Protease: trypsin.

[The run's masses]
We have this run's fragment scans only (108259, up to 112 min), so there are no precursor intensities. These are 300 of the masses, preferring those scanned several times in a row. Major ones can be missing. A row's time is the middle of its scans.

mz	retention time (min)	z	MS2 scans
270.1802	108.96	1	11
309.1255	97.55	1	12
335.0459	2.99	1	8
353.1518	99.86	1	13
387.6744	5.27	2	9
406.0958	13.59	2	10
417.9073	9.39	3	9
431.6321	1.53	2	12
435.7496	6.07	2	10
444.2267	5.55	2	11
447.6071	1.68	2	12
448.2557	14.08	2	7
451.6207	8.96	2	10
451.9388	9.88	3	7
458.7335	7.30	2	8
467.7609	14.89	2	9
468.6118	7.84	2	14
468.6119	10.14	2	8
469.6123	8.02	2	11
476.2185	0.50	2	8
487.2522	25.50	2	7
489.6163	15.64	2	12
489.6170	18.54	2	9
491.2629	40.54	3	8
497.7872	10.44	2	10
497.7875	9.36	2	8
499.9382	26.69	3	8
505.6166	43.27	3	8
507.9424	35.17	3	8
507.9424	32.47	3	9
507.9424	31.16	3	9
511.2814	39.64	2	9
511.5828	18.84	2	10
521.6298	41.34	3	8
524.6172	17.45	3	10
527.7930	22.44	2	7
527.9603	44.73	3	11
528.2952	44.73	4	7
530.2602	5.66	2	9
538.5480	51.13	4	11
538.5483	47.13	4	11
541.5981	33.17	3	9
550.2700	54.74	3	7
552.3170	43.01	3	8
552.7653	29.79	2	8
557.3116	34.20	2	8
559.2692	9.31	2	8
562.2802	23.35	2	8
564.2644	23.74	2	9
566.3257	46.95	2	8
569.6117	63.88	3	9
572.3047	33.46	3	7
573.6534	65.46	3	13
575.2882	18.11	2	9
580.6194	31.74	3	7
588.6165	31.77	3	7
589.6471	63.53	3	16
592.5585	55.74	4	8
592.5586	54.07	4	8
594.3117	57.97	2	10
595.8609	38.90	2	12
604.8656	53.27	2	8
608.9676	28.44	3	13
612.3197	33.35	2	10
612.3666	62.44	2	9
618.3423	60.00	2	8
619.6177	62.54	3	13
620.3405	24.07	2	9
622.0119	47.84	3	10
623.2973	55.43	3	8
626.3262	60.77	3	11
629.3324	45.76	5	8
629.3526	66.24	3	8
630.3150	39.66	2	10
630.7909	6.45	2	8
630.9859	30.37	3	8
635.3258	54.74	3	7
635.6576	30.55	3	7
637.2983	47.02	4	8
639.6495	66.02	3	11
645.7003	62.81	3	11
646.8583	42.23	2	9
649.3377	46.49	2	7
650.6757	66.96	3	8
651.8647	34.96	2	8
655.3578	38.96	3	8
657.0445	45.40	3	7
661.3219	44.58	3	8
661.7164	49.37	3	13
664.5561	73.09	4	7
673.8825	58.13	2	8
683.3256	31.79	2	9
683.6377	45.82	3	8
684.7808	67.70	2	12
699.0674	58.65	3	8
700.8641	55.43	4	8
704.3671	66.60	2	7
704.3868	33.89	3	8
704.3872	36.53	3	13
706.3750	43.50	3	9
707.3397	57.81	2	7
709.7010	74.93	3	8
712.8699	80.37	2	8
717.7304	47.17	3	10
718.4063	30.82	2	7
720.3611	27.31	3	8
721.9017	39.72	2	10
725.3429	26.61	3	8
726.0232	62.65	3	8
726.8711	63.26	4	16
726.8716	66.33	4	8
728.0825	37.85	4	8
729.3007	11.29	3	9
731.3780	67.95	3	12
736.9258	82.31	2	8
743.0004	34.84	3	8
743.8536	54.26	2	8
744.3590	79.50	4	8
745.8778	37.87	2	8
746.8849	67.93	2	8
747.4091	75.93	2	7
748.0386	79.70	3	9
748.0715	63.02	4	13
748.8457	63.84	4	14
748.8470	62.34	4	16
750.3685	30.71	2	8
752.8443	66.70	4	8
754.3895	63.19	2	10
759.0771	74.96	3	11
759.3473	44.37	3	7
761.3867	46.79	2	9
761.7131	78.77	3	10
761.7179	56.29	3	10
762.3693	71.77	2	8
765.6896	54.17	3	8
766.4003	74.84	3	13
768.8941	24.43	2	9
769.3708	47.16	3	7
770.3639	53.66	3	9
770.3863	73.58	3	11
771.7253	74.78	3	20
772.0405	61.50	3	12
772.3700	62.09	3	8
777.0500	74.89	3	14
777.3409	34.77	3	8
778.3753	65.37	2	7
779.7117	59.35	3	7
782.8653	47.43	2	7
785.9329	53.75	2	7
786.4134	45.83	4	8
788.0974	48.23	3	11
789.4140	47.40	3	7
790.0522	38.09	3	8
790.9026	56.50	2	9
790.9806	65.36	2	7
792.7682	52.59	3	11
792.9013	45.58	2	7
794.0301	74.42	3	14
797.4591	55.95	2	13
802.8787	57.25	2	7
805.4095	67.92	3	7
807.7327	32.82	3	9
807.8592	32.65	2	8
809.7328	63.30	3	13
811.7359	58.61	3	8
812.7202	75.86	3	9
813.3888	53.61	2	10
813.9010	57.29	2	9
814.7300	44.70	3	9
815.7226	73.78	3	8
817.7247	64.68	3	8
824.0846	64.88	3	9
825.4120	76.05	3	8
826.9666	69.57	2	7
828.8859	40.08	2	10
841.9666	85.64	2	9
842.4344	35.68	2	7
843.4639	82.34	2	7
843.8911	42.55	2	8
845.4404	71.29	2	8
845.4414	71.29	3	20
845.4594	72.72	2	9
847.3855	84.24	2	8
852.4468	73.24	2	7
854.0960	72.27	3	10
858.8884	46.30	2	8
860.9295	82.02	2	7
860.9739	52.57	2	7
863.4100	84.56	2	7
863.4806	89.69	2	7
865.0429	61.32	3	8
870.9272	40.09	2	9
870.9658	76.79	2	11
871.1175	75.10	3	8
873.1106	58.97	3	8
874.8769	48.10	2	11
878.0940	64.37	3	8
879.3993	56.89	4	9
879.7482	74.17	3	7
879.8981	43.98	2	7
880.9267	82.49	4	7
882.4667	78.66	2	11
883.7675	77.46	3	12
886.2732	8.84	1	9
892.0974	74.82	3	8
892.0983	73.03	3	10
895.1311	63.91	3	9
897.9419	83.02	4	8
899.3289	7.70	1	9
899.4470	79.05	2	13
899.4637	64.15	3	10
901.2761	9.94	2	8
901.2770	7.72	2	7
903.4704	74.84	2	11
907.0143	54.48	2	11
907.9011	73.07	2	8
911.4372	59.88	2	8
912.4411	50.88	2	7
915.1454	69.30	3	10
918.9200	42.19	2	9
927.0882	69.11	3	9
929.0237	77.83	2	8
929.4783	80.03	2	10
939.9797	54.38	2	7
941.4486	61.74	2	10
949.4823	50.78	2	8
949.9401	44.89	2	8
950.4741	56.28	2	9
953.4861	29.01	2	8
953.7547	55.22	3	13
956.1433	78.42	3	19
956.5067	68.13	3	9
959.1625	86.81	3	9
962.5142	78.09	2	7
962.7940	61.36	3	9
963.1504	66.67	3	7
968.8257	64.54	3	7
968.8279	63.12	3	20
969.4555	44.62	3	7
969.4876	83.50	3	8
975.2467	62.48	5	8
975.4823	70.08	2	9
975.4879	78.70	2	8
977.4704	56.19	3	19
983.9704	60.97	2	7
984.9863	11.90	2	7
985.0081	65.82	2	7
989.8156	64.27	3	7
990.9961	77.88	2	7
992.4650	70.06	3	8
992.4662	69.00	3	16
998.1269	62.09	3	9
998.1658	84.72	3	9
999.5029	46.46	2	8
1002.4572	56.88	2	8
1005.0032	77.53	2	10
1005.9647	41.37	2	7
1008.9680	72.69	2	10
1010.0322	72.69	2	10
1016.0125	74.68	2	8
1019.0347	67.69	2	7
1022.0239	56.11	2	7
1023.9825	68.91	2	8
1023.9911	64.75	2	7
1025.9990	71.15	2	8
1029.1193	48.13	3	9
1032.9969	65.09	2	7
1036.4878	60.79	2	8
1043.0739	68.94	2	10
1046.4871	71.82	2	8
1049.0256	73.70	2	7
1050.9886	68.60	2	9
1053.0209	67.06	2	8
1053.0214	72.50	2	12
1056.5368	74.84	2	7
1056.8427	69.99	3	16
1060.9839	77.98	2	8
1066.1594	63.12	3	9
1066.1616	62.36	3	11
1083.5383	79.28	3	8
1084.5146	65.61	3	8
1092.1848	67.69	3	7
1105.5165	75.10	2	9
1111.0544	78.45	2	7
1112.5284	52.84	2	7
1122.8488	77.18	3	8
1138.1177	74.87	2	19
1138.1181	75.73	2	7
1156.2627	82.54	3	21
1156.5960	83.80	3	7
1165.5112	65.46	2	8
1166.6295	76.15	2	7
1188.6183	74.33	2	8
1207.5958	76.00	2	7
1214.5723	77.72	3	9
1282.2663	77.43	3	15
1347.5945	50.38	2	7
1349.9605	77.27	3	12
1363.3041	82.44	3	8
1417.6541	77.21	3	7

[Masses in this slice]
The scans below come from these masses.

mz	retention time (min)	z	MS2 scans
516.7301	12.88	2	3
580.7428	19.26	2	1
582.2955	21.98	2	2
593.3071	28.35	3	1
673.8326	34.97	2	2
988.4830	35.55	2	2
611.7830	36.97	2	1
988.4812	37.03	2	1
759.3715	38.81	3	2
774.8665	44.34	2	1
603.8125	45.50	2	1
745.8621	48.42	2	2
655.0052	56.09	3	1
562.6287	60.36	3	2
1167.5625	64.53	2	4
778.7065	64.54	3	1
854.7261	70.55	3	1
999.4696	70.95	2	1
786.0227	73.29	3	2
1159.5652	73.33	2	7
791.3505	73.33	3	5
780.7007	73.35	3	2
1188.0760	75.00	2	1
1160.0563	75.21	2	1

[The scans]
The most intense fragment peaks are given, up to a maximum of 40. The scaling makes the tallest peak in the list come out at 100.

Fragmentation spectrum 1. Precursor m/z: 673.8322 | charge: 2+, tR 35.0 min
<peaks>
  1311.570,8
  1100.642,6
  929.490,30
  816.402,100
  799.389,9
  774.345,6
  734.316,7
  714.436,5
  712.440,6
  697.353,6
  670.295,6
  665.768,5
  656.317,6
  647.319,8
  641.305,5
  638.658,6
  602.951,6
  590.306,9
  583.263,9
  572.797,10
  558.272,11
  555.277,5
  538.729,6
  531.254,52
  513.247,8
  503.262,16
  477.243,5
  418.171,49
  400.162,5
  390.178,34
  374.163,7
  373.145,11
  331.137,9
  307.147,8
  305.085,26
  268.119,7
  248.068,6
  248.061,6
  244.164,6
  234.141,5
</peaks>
Call: M[Oxidation]AAQIPESDQIK
Estimated confidence: likely, 70%
Alternative assignments: other [long shot, 30%]
Fragment assignments: 390.178: a4 | 400.162: b4-H2O | 418.171: b4 | 503.262: a5 | 513.247: b5-H2O | 531.254: b5 | 590.306: y5 | 670.295: internal-PESDQI | 816.402: y7 | 929.490: y8

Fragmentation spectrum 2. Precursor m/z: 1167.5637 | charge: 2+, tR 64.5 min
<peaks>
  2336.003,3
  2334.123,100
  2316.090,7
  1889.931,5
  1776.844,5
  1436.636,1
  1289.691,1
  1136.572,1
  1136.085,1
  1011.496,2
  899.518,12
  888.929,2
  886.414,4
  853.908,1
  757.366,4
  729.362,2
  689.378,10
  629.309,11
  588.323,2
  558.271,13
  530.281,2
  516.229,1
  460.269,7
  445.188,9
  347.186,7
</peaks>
Call: SDIEIAQEC[Carbamidomethyl]EM[Oxidation]LPITQIAEK
Estimated confidence: very likely, 90%
Fragment assignments: 347.186: y3 | 445.188: b4 | 460.269: y4 | 530.281: a5 | 558.271: b5 | 588.323: y5 | 629.309: b6 | 689.378: y6 | 757.366: b7 | 886.414: b8 | 888.929: y15++ | 899.518: y8 | 1776.844: y15 | 1889.931: y16

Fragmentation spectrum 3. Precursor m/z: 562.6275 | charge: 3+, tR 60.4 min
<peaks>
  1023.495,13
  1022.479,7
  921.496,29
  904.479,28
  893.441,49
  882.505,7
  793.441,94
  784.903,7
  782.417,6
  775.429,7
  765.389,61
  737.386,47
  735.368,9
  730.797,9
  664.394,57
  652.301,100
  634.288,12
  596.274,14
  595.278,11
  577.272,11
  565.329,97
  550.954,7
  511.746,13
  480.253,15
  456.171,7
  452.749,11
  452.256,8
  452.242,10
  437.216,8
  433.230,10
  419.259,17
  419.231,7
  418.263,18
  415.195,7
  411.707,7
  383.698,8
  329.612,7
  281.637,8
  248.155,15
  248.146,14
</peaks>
Call: ASAHLDGLQEVFGLTK
Estimated confidence: near certain, 99%
Fragment assignments: 248.155: y2 | 418.263: y4 | 452.242: y8-H2O++ | 452.256: a5 | 480.253: b5 | 511.746: b10++ | 565.329: y5 | 577.272: b6-H2O | 595.278: b6 | 634.288: b7-H2O | 652.301: b7 | 664.394: y6 | 737.386: a8 | 765.389: b8 | 775.429: y7-H2O | 793.441: y7 | 893.441: b9 | 904.479: y8-NH3 | 921.496: y8 | 1022.479: b10

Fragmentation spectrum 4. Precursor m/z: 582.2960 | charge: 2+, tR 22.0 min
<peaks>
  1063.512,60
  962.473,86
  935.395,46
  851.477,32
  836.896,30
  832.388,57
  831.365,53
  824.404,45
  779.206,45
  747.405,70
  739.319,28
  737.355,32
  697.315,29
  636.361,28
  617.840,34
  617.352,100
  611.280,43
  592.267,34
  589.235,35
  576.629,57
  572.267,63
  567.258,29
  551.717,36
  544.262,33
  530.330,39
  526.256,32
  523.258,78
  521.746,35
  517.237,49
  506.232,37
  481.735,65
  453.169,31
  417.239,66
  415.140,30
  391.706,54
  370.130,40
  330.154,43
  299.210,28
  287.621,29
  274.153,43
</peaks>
Call: unidentified

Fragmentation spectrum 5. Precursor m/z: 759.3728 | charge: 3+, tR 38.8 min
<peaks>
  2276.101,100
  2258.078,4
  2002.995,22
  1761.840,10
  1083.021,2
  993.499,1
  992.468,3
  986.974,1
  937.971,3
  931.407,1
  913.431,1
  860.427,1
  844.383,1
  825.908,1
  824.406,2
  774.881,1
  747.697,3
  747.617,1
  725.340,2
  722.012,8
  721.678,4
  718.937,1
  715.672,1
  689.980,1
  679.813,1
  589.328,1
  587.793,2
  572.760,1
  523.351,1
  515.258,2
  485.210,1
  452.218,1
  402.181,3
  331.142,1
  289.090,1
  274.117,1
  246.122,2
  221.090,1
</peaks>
Call: LC[Carbamidomethyl]GAINTVVNMRDENGQVTGK
Estimated confidence: very likely, 90%
Fragment assignments: 246.122: a2 | 274.117: b2 | 331.142: b3 | 402.181: b4 | 515.258: b5 | 589.328: y6 | 721.678: y20+++ | 722.012: y20+++ M+1 | 824.406: y15++ | 844.383: b15++ | 937.971: y17++ | 993.499: y19-NH3++ | 1761.840: y16 | 2002.995: y19 | 2276.101: precursor

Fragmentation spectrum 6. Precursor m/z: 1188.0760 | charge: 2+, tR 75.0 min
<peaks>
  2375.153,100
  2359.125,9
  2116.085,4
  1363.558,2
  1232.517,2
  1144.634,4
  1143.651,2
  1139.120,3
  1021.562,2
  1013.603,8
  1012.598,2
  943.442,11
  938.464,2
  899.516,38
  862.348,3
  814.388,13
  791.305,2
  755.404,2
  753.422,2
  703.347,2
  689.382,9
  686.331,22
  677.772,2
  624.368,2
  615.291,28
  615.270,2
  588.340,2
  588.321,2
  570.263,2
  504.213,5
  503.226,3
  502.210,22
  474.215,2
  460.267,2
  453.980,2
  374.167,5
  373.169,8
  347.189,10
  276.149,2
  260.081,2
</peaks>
Against scan 2, this peptide measures about 41.02 Da heavier. The peaks in common include scan 2's y3, y6 and y8.
Call: [Carbamidomethyl]-SDIEIAQEC[Carbamidomethyl]EMLPITQIAEK
Estimated confidence: likely, 75%
Alternative assignments: other [long shot, 25%]
Fragment assignments: 347.189: y3 | 373.169: b3 | 474.215: a4 | 502.210: b4 | 588.340: y5 | 615.291: b5 | 624.368: internal-PITQIA | 686.331: b6 | 689.382: y6 | 814.388: b7 | 899.516: y8 | 943.442: b8 | 1012.598: y9 | 1143.651: y10 | 1232.517: b10 | 1363.558: b11 | 2116.085: y18

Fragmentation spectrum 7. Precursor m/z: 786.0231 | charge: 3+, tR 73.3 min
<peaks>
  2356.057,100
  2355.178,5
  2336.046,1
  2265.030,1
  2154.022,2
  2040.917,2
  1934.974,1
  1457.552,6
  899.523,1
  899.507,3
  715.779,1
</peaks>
Call: SDIEIAQEC[Carbamidomethyl]EMLPITQIAEK plus a calcium ion in place of two protons (+37.947 Da), site not determined
Estimated confidence: toss-up, 40%
Alternative assignments: other [toss-up, 60%]
Fragment assignments: 899.523: y8 | 1457.552: b12 | 2040.917: y17 | 2154.022: y18 | 2356.057: precursor

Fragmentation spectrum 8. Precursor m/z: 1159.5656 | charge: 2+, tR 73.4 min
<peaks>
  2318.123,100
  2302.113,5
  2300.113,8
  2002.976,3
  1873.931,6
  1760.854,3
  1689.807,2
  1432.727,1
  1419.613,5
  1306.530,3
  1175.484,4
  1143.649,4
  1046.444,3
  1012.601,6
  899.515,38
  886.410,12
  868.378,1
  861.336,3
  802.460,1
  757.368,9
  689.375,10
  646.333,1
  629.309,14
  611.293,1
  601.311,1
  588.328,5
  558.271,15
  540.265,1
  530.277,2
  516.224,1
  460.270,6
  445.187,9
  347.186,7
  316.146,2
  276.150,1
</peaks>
Against scan 2, the neutral mass is about 16.00 Da lighter. The peaks in common include that scan's b6, b7, b8, y3, y4, y5, y6 and y8. Shifted by that mass: scan 2's y15 to 1760.854, y16 to 1873.931.
Call: SDIEIAQEC[Carbamidomethyl]EMLPITQIAEK
Estimated confidence: near certain, 99%
Fragment assignments: 276.150: y2 | 316.146: b3 | 347.186: y3 | 445.187: b4 | 460.270: y4 | 530.277: a5 | 540.265: b5-H2O | 558.271: b5 | 588.328: y5 | 611.293: b6-H2O | 629.309: b6 | 689.375: y6 | 757.368: b7 | 802.460: y7 | 886.410: b8 | 899.515: y8 | 1012.601: y9 | 1046.444: b9 | 1143.649: y10 | 1175.484: b10 | 1306.530: b11 | 1419.613: b12 | 1432.727: y12 | 1689.807: y14 | 1760.854: y15 | 1873.931: y16 | 2002.976: y17 | 2318.123: precursor

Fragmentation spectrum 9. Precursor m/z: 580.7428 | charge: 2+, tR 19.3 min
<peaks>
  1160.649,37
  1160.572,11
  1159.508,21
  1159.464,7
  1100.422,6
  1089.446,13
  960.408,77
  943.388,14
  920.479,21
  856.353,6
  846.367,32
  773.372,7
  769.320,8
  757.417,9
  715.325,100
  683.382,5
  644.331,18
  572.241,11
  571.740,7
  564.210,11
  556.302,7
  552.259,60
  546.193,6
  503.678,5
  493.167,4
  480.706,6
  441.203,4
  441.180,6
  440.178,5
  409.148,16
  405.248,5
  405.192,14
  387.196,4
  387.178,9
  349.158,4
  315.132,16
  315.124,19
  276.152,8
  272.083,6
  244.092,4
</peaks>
Call: AENMYFEEK
Estimated confidence: near certain, 99%
Fragment assignments: 244.092: internal-EN | 276.152: y2 | 315.132: b3 | 349.158: y5-H2O++ | 387.178: y3-H2O | 405.192: y3 | 409.148: internal-NMY | 440.178: internal-YFE | 480.706: y7++ | 552.259: y4 | 571.740: precursor-H2O++ | 572.241: precursor-NH3++ | 715.325: y5 | 846.367: y6 | 943.388: y7-NH3 | 960.408: y7 | 1089.446: y8

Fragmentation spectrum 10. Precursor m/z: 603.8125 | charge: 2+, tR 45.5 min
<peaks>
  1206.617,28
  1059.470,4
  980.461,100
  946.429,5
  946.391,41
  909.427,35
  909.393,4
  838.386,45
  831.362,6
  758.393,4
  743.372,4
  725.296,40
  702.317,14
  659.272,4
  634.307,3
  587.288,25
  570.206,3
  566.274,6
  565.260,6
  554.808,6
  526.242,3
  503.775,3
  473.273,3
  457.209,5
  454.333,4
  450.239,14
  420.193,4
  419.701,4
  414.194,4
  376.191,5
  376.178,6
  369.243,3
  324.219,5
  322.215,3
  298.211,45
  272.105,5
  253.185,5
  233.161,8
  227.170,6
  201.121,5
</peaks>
Call: IIAALC[Carbamidomethyl]DGAFR
Estimated confidence: near certain, 99%
Fragment assignments: 298.211: b3 | 369.243: b4 | 376.191: y3-NH3 | 419.701: y7++ | 450.239: y4 | 725.296: y6 | 838.386: y7 | 909.427: y8 | 980.461: y9

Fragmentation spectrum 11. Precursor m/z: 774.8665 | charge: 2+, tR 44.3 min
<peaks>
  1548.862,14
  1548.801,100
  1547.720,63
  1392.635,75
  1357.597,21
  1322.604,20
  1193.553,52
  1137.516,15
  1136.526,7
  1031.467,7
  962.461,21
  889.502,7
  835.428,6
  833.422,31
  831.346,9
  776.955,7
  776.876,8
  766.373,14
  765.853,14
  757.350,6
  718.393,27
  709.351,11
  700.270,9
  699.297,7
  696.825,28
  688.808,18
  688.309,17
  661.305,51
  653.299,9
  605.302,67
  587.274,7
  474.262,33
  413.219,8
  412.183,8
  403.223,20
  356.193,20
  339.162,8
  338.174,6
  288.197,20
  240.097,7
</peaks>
Call: GVAQGSSEDIMADLR
Estimated confidence: near certain, 99%
Fragment assignments: 288.197: y2 | 339.162: b4-NH3 | 356.193: b4 | 403.223: y3 | 413.219: b5 | 474.262: y4 | 587.274: b7 | 605.302: y5 | 661.305: y12++ | 688.309: y13-NH3++ | 688.808: y13-NH3++ M+1 | 696.825: y13++ | 699.297: b8-NH3 | 718.393: y6 | 765.853: precursor-H2O++ | 831.346: b9 | 833.422: y7 | 962.461: y8 | 1031.467: y9-H2O | 1136.526: y10 | 1193.553: y11 | 1357.597: b14-NH3 | 1392.635: y13

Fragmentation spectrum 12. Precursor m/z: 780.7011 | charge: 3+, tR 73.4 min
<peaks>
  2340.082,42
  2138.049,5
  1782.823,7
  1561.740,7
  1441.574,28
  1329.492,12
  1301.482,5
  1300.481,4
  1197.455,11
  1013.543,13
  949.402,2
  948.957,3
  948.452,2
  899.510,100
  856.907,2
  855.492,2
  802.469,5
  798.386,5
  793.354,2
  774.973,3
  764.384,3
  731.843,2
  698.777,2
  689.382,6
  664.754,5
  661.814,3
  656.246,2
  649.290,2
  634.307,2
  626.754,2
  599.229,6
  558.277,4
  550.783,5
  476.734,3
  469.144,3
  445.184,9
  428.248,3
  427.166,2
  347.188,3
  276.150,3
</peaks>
Call: SDIEIAQEC[Carbamidomethyl]EMLPITQIAEK, carrying a sodium ion in place of a proton (+21.982 Da) at an undetermined site
Estimated confidence: toss-up, 40%
Alternative assignments: other [toss-up, 60%]
Fragment assignments: 276.150: y2 | 347.188: y3 | 445.184: b4 | 558.277: b5 | 689.382: y6 | 802.469: y7 | 899.510: y8 | 948.452: y16++ | 948.957: y16++ M+1 | 1197.455: b10 | 1441.574: b12 | 1782.823: y15 | 2138.049: y18 | 2340.082: precursor

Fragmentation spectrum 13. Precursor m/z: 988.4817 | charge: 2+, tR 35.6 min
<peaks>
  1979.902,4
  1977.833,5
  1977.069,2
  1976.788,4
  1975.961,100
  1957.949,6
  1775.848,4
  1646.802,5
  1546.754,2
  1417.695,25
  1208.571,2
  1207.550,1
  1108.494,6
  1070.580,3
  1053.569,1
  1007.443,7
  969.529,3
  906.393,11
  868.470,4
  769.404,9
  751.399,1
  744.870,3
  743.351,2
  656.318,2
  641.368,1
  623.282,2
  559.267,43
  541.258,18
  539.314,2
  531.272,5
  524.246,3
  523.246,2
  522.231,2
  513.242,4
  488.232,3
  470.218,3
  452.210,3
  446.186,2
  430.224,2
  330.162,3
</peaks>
Call: SLETGAPLVTTPEGTTNC[Carbamidomethyl]K
Estimated confidence: toss-up, 50%
Alternative assignments: SLETGAPIVTTPEGTTNC[Carbamidomethyl]K [toss-up, 50%]
I/L variants: identical fragment masses.
Fragment assignments for the leading candidate: 330.162: b3 | 470.218: b5-H2O | 488.232: b5 | 522.231: y4 | 531.272: a6 | 541.258: b6-H2O | 559.267: b6 | 623.282: y5 | 656.318: b7 | 744.870: y14++ | 751.399: b8-H2O | 769.404: b8 | 868.470: b9 | 906.393: y8 | 969.529: b10 | 1007.443: y9 | 1070.580: b11 | 1108.494: y10 | 1207.550: y11 | 1417.695: y13 | 1646.802: y16 | 1775.848: y17 | 1975.961: precursor

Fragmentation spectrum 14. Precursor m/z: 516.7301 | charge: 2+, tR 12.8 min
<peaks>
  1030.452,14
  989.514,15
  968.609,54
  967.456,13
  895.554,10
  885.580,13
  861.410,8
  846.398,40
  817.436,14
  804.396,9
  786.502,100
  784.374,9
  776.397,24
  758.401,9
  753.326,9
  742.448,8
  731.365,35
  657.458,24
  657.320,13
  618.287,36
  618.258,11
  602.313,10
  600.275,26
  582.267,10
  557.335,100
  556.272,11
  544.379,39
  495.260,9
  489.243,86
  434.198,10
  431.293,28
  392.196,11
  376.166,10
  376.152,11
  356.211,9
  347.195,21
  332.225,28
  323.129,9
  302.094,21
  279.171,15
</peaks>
Call: GEDLEPNMK
Estimated confidence: near certain, 99%
Fragment assignments: 302.094: b3 | 392.196: y3 | 489.243: y4 | 600.275: y5-H2O | 618.287: y5 | 731.365: y6 | 846.398: y7

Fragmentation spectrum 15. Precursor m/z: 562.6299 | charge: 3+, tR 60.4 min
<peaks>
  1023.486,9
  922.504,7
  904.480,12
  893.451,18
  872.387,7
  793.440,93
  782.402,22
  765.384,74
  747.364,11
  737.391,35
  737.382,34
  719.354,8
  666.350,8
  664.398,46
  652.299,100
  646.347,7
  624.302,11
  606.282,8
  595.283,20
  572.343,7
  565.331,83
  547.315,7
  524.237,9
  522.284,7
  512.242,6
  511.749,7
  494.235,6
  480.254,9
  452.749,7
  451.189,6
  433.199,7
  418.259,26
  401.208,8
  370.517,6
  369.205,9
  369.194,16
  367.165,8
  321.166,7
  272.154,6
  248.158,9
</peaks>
Same precursor as scan 3 and at about the same time. Recurring here: scan 3's b8, b9, b10++, y2, y4, y5, y6 and y7.
Call: ASAHLDGLQEVFGLTK
Estimated confidence: near certain, 99%
Fragment assignments: 248.158: y2 | 367.165: b4 | 418.259: y4 | 480.254: b5 | 511.749: b10++ | 547.315: y5-H2O | 565.331: y5 | 595.283: b6 | 624.302: a7 | 652.299: b7 | 664.398: y6 | 737.391: a8 | 747.364: b8-H2O | 765.384: b8 | 793.440: y7 | 893.451: b9 | 904.480: y8-NH3

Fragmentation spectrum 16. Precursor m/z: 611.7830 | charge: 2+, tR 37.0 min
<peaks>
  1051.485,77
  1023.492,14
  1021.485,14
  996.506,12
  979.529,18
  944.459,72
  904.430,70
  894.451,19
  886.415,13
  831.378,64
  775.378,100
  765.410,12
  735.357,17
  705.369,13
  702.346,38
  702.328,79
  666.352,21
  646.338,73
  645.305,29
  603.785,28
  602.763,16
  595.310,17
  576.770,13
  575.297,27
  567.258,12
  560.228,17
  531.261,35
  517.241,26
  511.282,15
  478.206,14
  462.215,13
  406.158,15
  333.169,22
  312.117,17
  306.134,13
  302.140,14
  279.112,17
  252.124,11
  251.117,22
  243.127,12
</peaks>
Call: FMLEGNPVC[Carbamidomethyl]R
Estimated confidence: near certain, 99%
Fragment assignments: 251.117: a2 | 279.112: b2 | 531.261: y4 | 645.305: y5 | 702.328: y6 | 831.378: y7 | 944.459: y8

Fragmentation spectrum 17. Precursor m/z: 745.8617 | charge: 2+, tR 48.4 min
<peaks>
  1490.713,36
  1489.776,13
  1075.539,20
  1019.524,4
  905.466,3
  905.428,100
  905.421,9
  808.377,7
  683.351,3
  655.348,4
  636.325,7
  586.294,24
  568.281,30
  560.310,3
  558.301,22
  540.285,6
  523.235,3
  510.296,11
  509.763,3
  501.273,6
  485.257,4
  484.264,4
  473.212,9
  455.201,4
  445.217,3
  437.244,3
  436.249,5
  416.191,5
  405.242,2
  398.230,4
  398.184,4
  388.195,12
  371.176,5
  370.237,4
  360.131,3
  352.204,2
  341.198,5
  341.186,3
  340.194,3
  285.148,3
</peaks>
Call: GMGGLGLPGDLSSSSR
Estimated confidence: very likely, 90%
Fragment assignments: 398.184: b5-H2O | 416.191: b5 | 445.217: a6 | 455.201: b6-H2O | 473.212: b6 | 509.763: y10++ | 523.235: y5 | 558.301: a7 | 568.281: b7-H2O | 586.294: b7 | 636.325: y6 | 683.351: b8 | 808.377: y8 | 905.428: y9 | 1075.539: y11 | 1490.713: precursor

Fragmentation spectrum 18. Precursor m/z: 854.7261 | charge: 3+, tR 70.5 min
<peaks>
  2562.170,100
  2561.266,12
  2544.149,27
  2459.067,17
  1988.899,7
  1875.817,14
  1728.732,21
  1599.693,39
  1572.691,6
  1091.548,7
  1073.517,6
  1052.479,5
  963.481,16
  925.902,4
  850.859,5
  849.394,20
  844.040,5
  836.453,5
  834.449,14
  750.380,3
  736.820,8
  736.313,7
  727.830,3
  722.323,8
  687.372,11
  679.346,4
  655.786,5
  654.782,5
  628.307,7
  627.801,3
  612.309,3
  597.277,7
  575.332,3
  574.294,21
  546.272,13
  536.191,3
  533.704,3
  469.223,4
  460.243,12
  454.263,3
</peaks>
Call: FSLDSKAPSMEDYQAFLD[Carbamidomethyl]GEVR
Estimated confidence: long shot, 35%
Alternative assignments: other [likely, 65%]
Fragment assignments: 460.243: y4 | 536.191: internal-EDYQ | 546.272: y9++ | 597.277: b11++ | 627.801: y10++ | 654.782: b12++ | 736.313: b13++ | 736.820: b13++ M+1 | 963.481: y8 | 1073.517: y9-H2O | 1091.548: y9 | 1599.693: b14 | 2562.170: precursor

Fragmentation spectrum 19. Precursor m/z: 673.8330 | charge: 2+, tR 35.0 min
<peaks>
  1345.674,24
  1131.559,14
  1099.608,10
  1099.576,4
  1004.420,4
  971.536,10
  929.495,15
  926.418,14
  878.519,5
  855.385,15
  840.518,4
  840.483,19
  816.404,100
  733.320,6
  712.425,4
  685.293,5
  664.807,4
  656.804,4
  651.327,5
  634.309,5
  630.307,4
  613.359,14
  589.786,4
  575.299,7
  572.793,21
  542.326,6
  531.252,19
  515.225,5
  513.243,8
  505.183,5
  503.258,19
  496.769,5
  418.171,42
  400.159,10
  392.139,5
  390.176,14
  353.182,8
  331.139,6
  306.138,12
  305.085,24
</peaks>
Call: M[Oxidation]AAQIPESDQIK
Estimated confidence: long shot, 35%
Alternative assignments: other [likely, 65%]
Fragment assignments: 400.159: b4-H2O | 418.171: b4 | 513.243: b5-H2O | 531.252: b5 | 816.404: y7 | 929.495: y8

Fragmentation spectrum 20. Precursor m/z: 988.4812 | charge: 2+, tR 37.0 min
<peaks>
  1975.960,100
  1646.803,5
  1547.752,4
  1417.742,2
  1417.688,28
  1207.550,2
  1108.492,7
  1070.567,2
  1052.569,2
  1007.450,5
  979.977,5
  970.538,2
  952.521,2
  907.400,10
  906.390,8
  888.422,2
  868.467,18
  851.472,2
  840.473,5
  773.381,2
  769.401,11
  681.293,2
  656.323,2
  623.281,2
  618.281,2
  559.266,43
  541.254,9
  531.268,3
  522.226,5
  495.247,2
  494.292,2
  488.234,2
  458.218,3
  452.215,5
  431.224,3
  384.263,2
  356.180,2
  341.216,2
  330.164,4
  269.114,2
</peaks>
Call: SLETGAPLVTTPEGTTNC[Carbamidomethyl]K
Estimated confidence: toss-up, 50%
Alternative assignments: SLETGAPIVTTPEGTTNC[Carbamidomethyl]K [toss-up, 50%]
I/L variants: identical fragment masses.
Fragment assignments for the leading candidate: 330.164: b3 | 488.234: b5 | 522.226: y4 | 541.254: b6-H2O | 559.266: b6 | 623.281: y5 | 656.323: b7 | 769.401: b8 | 773.381: y15++ | 840.473: a9 | 868.467: b9 | 888.422: y17++ | 906.390: y8 | 907.400: y8 M+1 | 979.977: precursor-NH3++ | 1007.450: y9 | 1052.569: b11-H2O | 1070.567: b11 | 1108.492: y10 | 1207.550: y11 | 1417.688: y13 | 1646.803: y16 | 1975.960: precursor

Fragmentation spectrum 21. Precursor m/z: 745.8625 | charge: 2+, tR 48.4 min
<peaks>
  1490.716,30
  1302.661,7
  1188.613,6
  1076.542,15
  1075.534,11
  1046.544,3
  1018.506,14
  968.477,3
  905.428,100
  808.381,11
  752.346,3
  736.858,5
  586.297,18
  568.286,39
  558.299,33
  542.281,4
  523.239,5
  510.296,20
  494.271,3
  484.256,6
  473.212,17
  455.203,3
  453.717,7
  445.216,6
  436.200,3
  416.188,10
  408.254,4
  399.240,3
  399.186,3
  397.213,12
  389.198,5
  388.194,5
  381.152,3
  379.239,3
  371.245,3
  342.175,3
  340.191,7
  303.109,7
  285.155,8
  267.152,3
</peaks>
Same precursor as scan 17 and at about the same time. The peaks in common include that scan's b5, b6, b7, y5, y8, y9 and y11.
Call: GMGGLGLPGDLSSSSR
Estimated confidence: very likely, 90%
Fragment assignments: 285.155: internal-GGLG | 303.109: b4 | 416.188: b5 | 445.216: a6 | 455.203: b6-H2O | 473.212: b6 | 523.239: y5 | 558.299: a7 | 568.286: b7-H2O | 586.297: b7 | 736.858: precursor-H2O++ | 808.381: y8 | 905.428: y9 | 968.477: b11 | 1018.506: y10 | 1075.534: y11 | 1076.542: y11 M+1 | 1188.613: y12 | 1302.661: y14 | 1490.716: precursor

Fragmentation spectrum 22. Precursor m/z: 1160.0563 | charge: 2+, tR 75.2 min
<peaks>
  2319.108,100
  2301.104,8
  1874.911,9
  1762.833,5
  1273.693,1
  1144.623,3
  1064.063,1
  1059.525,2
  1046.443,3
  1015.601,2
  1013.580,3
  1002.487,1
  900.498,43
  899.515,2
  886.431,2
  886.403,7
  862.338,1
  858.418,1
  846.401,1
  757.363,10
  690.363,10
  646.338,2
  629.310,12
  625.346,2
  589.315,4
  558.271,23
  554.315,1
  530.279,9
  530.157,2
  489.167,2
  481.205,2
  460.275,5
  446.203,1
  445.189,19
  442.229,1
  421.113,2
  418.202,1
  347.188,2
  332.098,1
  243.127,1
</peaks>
Against scan 8, this peptide measures about 0.98 Da heavier. Recurring here: scan 8's b4, b5, b6, b7, b8, b9, y3 and y4. Shifted by that mass: that scan's y5 to 589.315, y6 to 690.363, y8 to 900.498, y9 to 1013.580, y10 to 1144.623.
Call: SDIEIAQEC[Carbamidomethyl]EMLPITQ[Deamidated]IAEK
Estimated confidence: near certain, 99%
Fragment assignments: 347.188: y3 | 442.229: internal-EIAQ | 445.189: b4 | 460.275: y4 | 530.279: a5 | 554.315: internal-PITQ[Deamidated]I | 558.271: b5 | 589.315: y5 | 629.310: b6 | 690.363: y6 | 757.363: b7 | 858.418: a8 | 886.403: b8 | 900.498: y8 | 1002.487: y17++ | 1013.580: y9 | 1046.443: b9 | 1144.623: y10 | 1874.911: y16

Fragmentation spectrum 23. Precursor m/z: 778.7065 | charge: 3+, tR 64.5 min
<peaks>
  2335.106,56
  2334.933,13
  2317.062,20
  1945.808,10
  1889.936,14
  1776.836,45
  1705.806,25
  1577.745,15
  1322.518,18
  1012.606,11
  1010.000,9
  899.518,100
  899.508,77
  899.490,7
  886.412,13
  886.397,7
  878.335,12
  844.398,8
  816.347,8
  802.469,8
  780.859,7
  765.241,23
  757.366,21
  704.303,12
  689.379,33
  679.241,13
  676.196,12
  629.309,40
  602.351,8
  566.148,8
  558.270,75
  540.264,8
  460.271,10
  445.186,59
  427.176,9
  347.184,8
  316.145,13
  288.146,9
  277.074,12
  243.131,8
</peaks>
Same neutral mass as scan 2, in a different charge state and at about the same time. Recurring here: scan 2's b6, b7, b8, y4, y6, y8, y15 and y16.
Call: SDIEIAQEC[Carbamidomethyl]EM[Oxidation]LPITQIAEK
Estimated confidence: near certain, 99%
Fragment assignments: 243.131: internal-IE | 316.145: b3 | 427.176: b4-H2O | 445.186: b4 | 460.271: y4 | 540.264: b5-H2O | 558.270: b5 | 629.309: b6 | 689.379: y6 | 757.366: b7 | 780.859: y13-NH3++ | 802.469: y7 | 844.398: y14-H2O++ | 886.412: b8 | 899.518: y8 | 1010.000: y17++ | 1012.606: y9 | 1322.518: b11 | 1577.745: y13 | 1705.806: y14 | 1776.836: y15 | 1889.936: y16

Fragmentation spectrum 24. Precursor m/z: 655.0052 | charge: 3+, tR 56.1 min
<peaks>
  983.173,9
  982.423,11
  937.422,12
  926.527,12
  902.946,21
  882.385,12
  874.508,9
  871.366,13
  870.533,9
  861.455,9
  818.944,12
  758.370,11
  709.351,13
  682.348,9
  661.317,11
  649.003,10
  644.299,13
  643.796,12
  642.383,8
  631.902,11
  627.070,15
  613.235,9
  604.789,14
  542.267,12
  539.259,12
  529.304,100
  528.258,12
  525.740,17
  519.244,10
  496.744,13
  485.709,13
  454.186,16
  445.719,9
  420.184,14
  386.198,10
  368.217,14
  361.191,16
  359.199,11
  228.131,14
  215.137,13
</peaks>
Call: DGHVETPSLTGNILPGVTR
Estimated confidence: toss-up, 60%
Alternative assignments: other [toss-up, 40%]
Fragment assignments: 386.198: internal-LTGN | 519.244: b10++ | 529.304: y5 | 642.383: y6 | 649.003: precursor-H2O+++ | 661.317: b13++ | 709.351: b14-NH3++ | 818.944: y16-NH3++ | 926.527: y9

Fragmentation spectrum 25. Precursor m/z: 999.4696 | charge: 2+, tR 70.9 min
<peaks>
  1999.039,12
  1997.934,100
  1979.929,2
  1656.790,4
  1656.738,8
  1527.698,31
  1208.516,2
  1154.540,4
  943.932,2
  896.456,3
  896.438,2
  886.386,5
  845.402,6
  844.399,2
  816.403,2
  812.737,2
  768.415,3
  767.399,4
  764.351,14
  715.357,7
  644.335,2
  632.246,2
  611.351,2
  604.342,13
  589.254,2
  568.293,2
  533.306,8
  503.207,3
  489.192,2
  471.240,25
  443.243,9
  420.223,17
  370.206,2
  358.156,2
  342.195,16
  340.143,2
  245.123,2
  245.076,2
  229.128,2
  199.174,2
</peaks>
Call: ILDEPFEEEEYAIC[Carbamidomethyl]LK
Estimated confidence: near certain, 99%
Fragment assignments: 245.076: internal-DE | 342.195: b3 | 358.156: internal-LDE | 420.223: y3 | 443.243: a4 | 471.240: b4 | 489.192: internal-DEPF | 503.207: internal-EPFE | 533.306: y4 | 568.293: b5 | 604.342: y5 | 632.246: internal-PFEEE | 715.357: b6 | 764.351: y12++ | 767.399: y6 | 816.403: a7 | 844.399: b7 | 886.386: y14++ | 896.456: y7 | 1154.540: y9 | 1527.698: y12 | 1656.738: y13 | 1997.934: precursor

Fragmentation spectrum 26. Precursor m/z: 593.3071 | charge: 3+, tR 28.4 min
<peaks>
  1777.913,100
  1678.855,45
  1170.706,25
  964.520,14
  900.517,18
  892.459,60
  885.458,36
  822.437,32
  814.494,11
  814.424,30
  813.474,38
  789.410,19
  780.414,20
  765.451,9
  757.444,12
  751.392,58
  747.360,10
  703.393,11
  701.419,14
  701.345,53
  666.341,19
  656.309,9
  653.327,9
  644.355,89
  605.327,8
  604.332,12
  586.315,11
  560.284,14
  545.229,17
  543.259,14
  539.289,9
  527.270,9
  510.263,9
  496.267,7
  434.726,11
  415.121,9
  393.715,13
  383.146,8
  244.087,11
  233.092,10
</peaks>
Call: VTEKDQIAAAFEEAKK
Estimated confidence: near certain, 99%
Fragment assignments: 434.726: b8-NH3++ | 586.315: y5-H2O | 604.332: y5 | 701.345: b6 | 751.392: y6 | 780.414: y14-H2O++ | 789.410: y14++ | 814.424: b7 | 822.437: y7 | 885.458: b8 | 964.520: y9 | 1678.855: y15

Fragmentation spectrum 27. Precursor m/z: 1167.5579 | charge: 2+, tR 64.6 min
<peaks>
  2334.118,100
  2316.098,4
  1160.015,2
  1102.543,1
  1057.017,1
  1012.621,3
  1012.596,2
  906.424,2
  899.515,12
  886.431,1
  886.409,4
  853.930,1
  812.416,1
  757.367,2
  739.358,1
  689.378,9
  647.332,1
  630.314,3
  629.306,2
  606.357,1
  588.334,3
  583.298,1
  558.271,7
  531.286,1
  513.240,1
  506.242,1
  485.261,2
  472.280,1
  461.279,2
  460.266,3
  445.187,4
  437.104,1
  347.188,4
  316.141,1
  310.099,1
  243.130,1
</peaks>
Same neutral mass as scan 23, at another charge and at about the same time. Recurring here: scan 23's b5, b6, b7, b8, y4, y6, y8 and y9.
Call: SDIEIAQEC[Carbamidomethyl]EM[Oxidation]LPITQIAEK
Estimated confidence: near certain, 99%
Fragment assignments: 347.188: y3 | 445.187: b4 | 460.266: y4 | 558.271: b5 | 588.334: y5 | 629.306: b6 | 689.378: y6 | 739.358: b7-H2O | 757.367: b7 | 886.409: b8 | 899.515: y8 | 1012.596: y9

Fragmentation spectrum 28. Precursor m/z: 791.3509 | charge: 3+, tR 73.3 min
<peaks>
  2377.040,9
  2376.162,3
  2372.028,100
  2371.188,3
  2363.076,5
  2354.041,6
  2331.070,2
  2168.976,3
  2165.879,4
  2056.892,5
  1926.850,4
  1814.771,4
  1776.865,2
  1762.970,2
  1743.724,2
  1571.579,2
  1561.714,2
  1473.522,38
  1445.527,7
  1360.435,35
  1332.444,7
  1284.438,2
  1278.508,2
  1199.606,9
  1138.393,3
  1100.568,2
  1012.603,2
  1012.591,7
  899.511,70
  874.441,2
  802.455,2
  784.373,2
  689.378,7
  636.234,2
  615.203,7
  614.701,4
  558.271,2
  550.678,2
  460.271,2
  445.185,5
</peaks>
Call: SDIEIAQEC[Carbamidomethyl]EM[Oxidation]LPITQIAEK, carrying a calcium ion in place of two protons (+37.947 Da) at an undetermined site
Estimated confidence: toss-up, 40%
Alternative assignments: other [toss-up, 60%]
Fragment assignments: 445.185: b4 | 460.271: y4 | 558.271: b5 | 689.378: y6 | 802.455: y7 | 899.511: y8 | 1012.603: y9 | 1360.435: b11 | 1473.522: b12 | 1743.724: y14 | 1814.771: y15 | 2056.892: y17 | 2372.028: precursor

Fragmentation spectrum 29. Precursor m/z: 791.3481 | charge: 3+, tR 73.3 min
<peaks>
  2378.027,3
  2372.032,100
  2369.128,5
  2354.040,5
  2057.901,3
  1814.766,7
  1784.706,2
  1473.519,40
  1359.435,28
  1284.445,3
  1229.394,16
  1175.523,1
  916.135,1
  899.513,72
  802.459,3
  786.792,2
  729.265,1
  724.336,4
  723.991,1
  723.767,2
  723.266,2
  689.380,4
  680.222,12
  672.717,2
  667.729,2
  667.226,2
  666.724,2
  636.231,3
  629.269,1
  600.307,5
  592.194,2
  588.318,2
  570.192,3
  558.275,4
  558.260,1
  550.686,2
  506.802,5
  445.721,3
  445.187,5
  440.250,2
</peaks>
Call: SDIEIAQEC[Carbamidomethyl]EM[Oxidation]LPITQIAEK + a calcium ion in place of two protons (+37.947 Da) (site open)
Estimated confidence: toss-up, 40%
Alternative assignments: other [toss-up, 60%]
Fragment assignments: 440.250: internal-PITQ | 445.187: b4 | 506.802: y9++ | 558.275: b5 | 689.380: y6 | 802.459: y7 | 899.513: y8 | 1473.519: b12 | 1784.706: b15 | 1814.766: y15 | 2372.032: precursor

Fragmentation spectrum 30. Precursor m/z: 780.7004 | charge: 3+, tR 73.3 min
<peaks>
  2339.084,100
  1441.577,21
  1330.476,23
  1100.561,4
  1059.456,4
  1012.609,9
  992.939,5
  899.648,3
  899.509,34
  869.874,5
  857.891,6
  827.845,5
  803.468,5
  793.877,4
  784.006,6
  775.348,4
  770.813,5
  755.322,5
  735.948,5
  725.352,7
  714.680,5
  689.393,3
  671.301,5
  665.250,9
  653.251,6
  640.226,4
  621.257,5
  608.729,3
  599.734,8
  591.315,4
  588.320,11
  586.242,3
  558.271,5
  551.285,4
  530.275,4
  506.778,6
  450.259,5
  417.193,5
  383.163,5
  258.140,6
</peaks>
Call: SDIEIAQEC[Carbamidomethyl]EMLPITQIAEK with a sodium ion in place of a proton (+21.982 Da); the site is not settled
Estimated confidence: toss-up, 40%
Alternative assignments: other [toss-up, 60%]
Fragment assignments: 258.140: y2-H2O | 450.259: y8++ | 530.275: a5 | 558.271: b5 | 899.509: y8 | 1441.577: b12

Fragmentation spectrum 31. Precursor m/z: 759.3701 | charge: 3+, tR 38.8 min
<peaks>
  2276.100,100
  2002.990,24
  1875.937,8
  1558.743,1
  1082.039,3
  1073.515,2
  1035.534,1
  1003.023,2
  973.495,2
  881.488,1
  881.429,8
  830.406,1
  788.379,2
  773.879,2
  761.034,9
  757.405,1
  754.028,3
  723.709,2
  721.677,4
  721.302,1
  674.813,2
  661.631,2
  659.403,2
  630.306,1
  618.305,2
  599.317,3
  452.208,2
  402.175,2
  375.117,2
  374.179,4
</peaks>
Same precursor as scan 5 and at about the same time. Recurring here: scan 5's b4, y19 and y20+++.
Call: LC[Carbamidomethyl]GAINTVVNMRDENGQVTGK
Estimated confidence: very likely, 90%
Fragment assignments: 402.175: b4 | 674.813: y12++ | 721.677: y20+++ | 773.879: y14++ | 881.429: y16++ | 973.495: y18++ | 1073.515: y20-NH3++ | 1082.039: y20++ | 2002.990: y19 | 2276.100: precursor

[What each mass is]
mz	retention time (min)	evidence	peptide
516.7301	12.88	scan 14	GEDLEPNMK
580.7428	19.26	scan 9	AENMYFEEK
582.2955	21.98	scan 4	unknown
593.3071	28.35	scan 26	VTEKDQIAAAFEEAKK
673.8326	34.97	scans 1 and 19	M[Oxidation]AAQIPESDQIK (uncertain)
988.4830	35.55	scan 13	SLETGAPLVTTPEGTTNC[Carbamidomethyl]K (I or L uncertain)
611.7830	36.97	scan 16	FMLEGNPVC[Carbamidomethyl]R
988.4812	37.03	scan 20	SLETGAPLVTTPEGTTNC[Carbamidomethyl]K (I or L uncertain)
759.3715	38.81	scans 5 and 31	LC[Carbamidomethyl]GAINTVVNMRDENGQVTGK
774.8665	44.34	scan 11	GVAQGSSEDIMADLR
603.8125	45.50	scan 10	IIAALC[Carbamidomethyl]DGAFR
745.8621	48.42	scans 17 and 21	GMGGLGLPGDLSSSSR
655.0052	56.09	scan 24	DGHVETPSLTGNILPGVTR (uncertain)
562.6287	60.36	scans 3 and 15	ASAHLDGLQEVFGLTK
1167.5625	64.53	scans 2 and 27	SDIEIAQEC[Carbamidomethyl]EM[Oxidation]LPITQIAEK
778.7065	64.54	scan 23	SDIEIAQEC[Carbamidomethyl]EM[Oxidation]LPITQIAEK
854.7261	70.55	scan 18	FSLDSKAPSMEDYQAFLD[Carbamidomethyl]GEVR (only a guess)
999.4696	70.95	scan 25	ILDEPFEEEEYAIC[Carbamidomethyl]LK
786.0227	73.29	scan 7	SDIEIAQEC[Carbamidomethyl]EMLPITQIAEK, carrying a calcium ion in place of two protons (+37.947 Da) at an undetermined site (only a guess)
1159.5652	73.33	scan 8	SDIEIAQEC[Carbamidomethyl]EMLPITQIAEK
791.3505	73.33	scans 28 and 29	SDIEIAQEC[Carbamidomethyl]EM[Oxidation]LPITQIAEK plus a calcium ion in place of two protons (+37.947 Da), site not determined (only a guess)
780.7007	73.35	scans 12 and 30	SDIEIAQEC[Carbamidomethyl]EMLPITQIAEK + a sodium ion in place of a proton (+21.982 Da) (site open) (only a guess)
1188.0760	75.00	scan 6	[Carbamidomethyl]-SDIEIAQEC[Carbamidomethyl]EMLPITQIAEK (uncertain)
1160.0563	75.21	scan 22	SDIEIAQEC[Carbamidomethyl]EMLPITQ[Deamidated]IAEK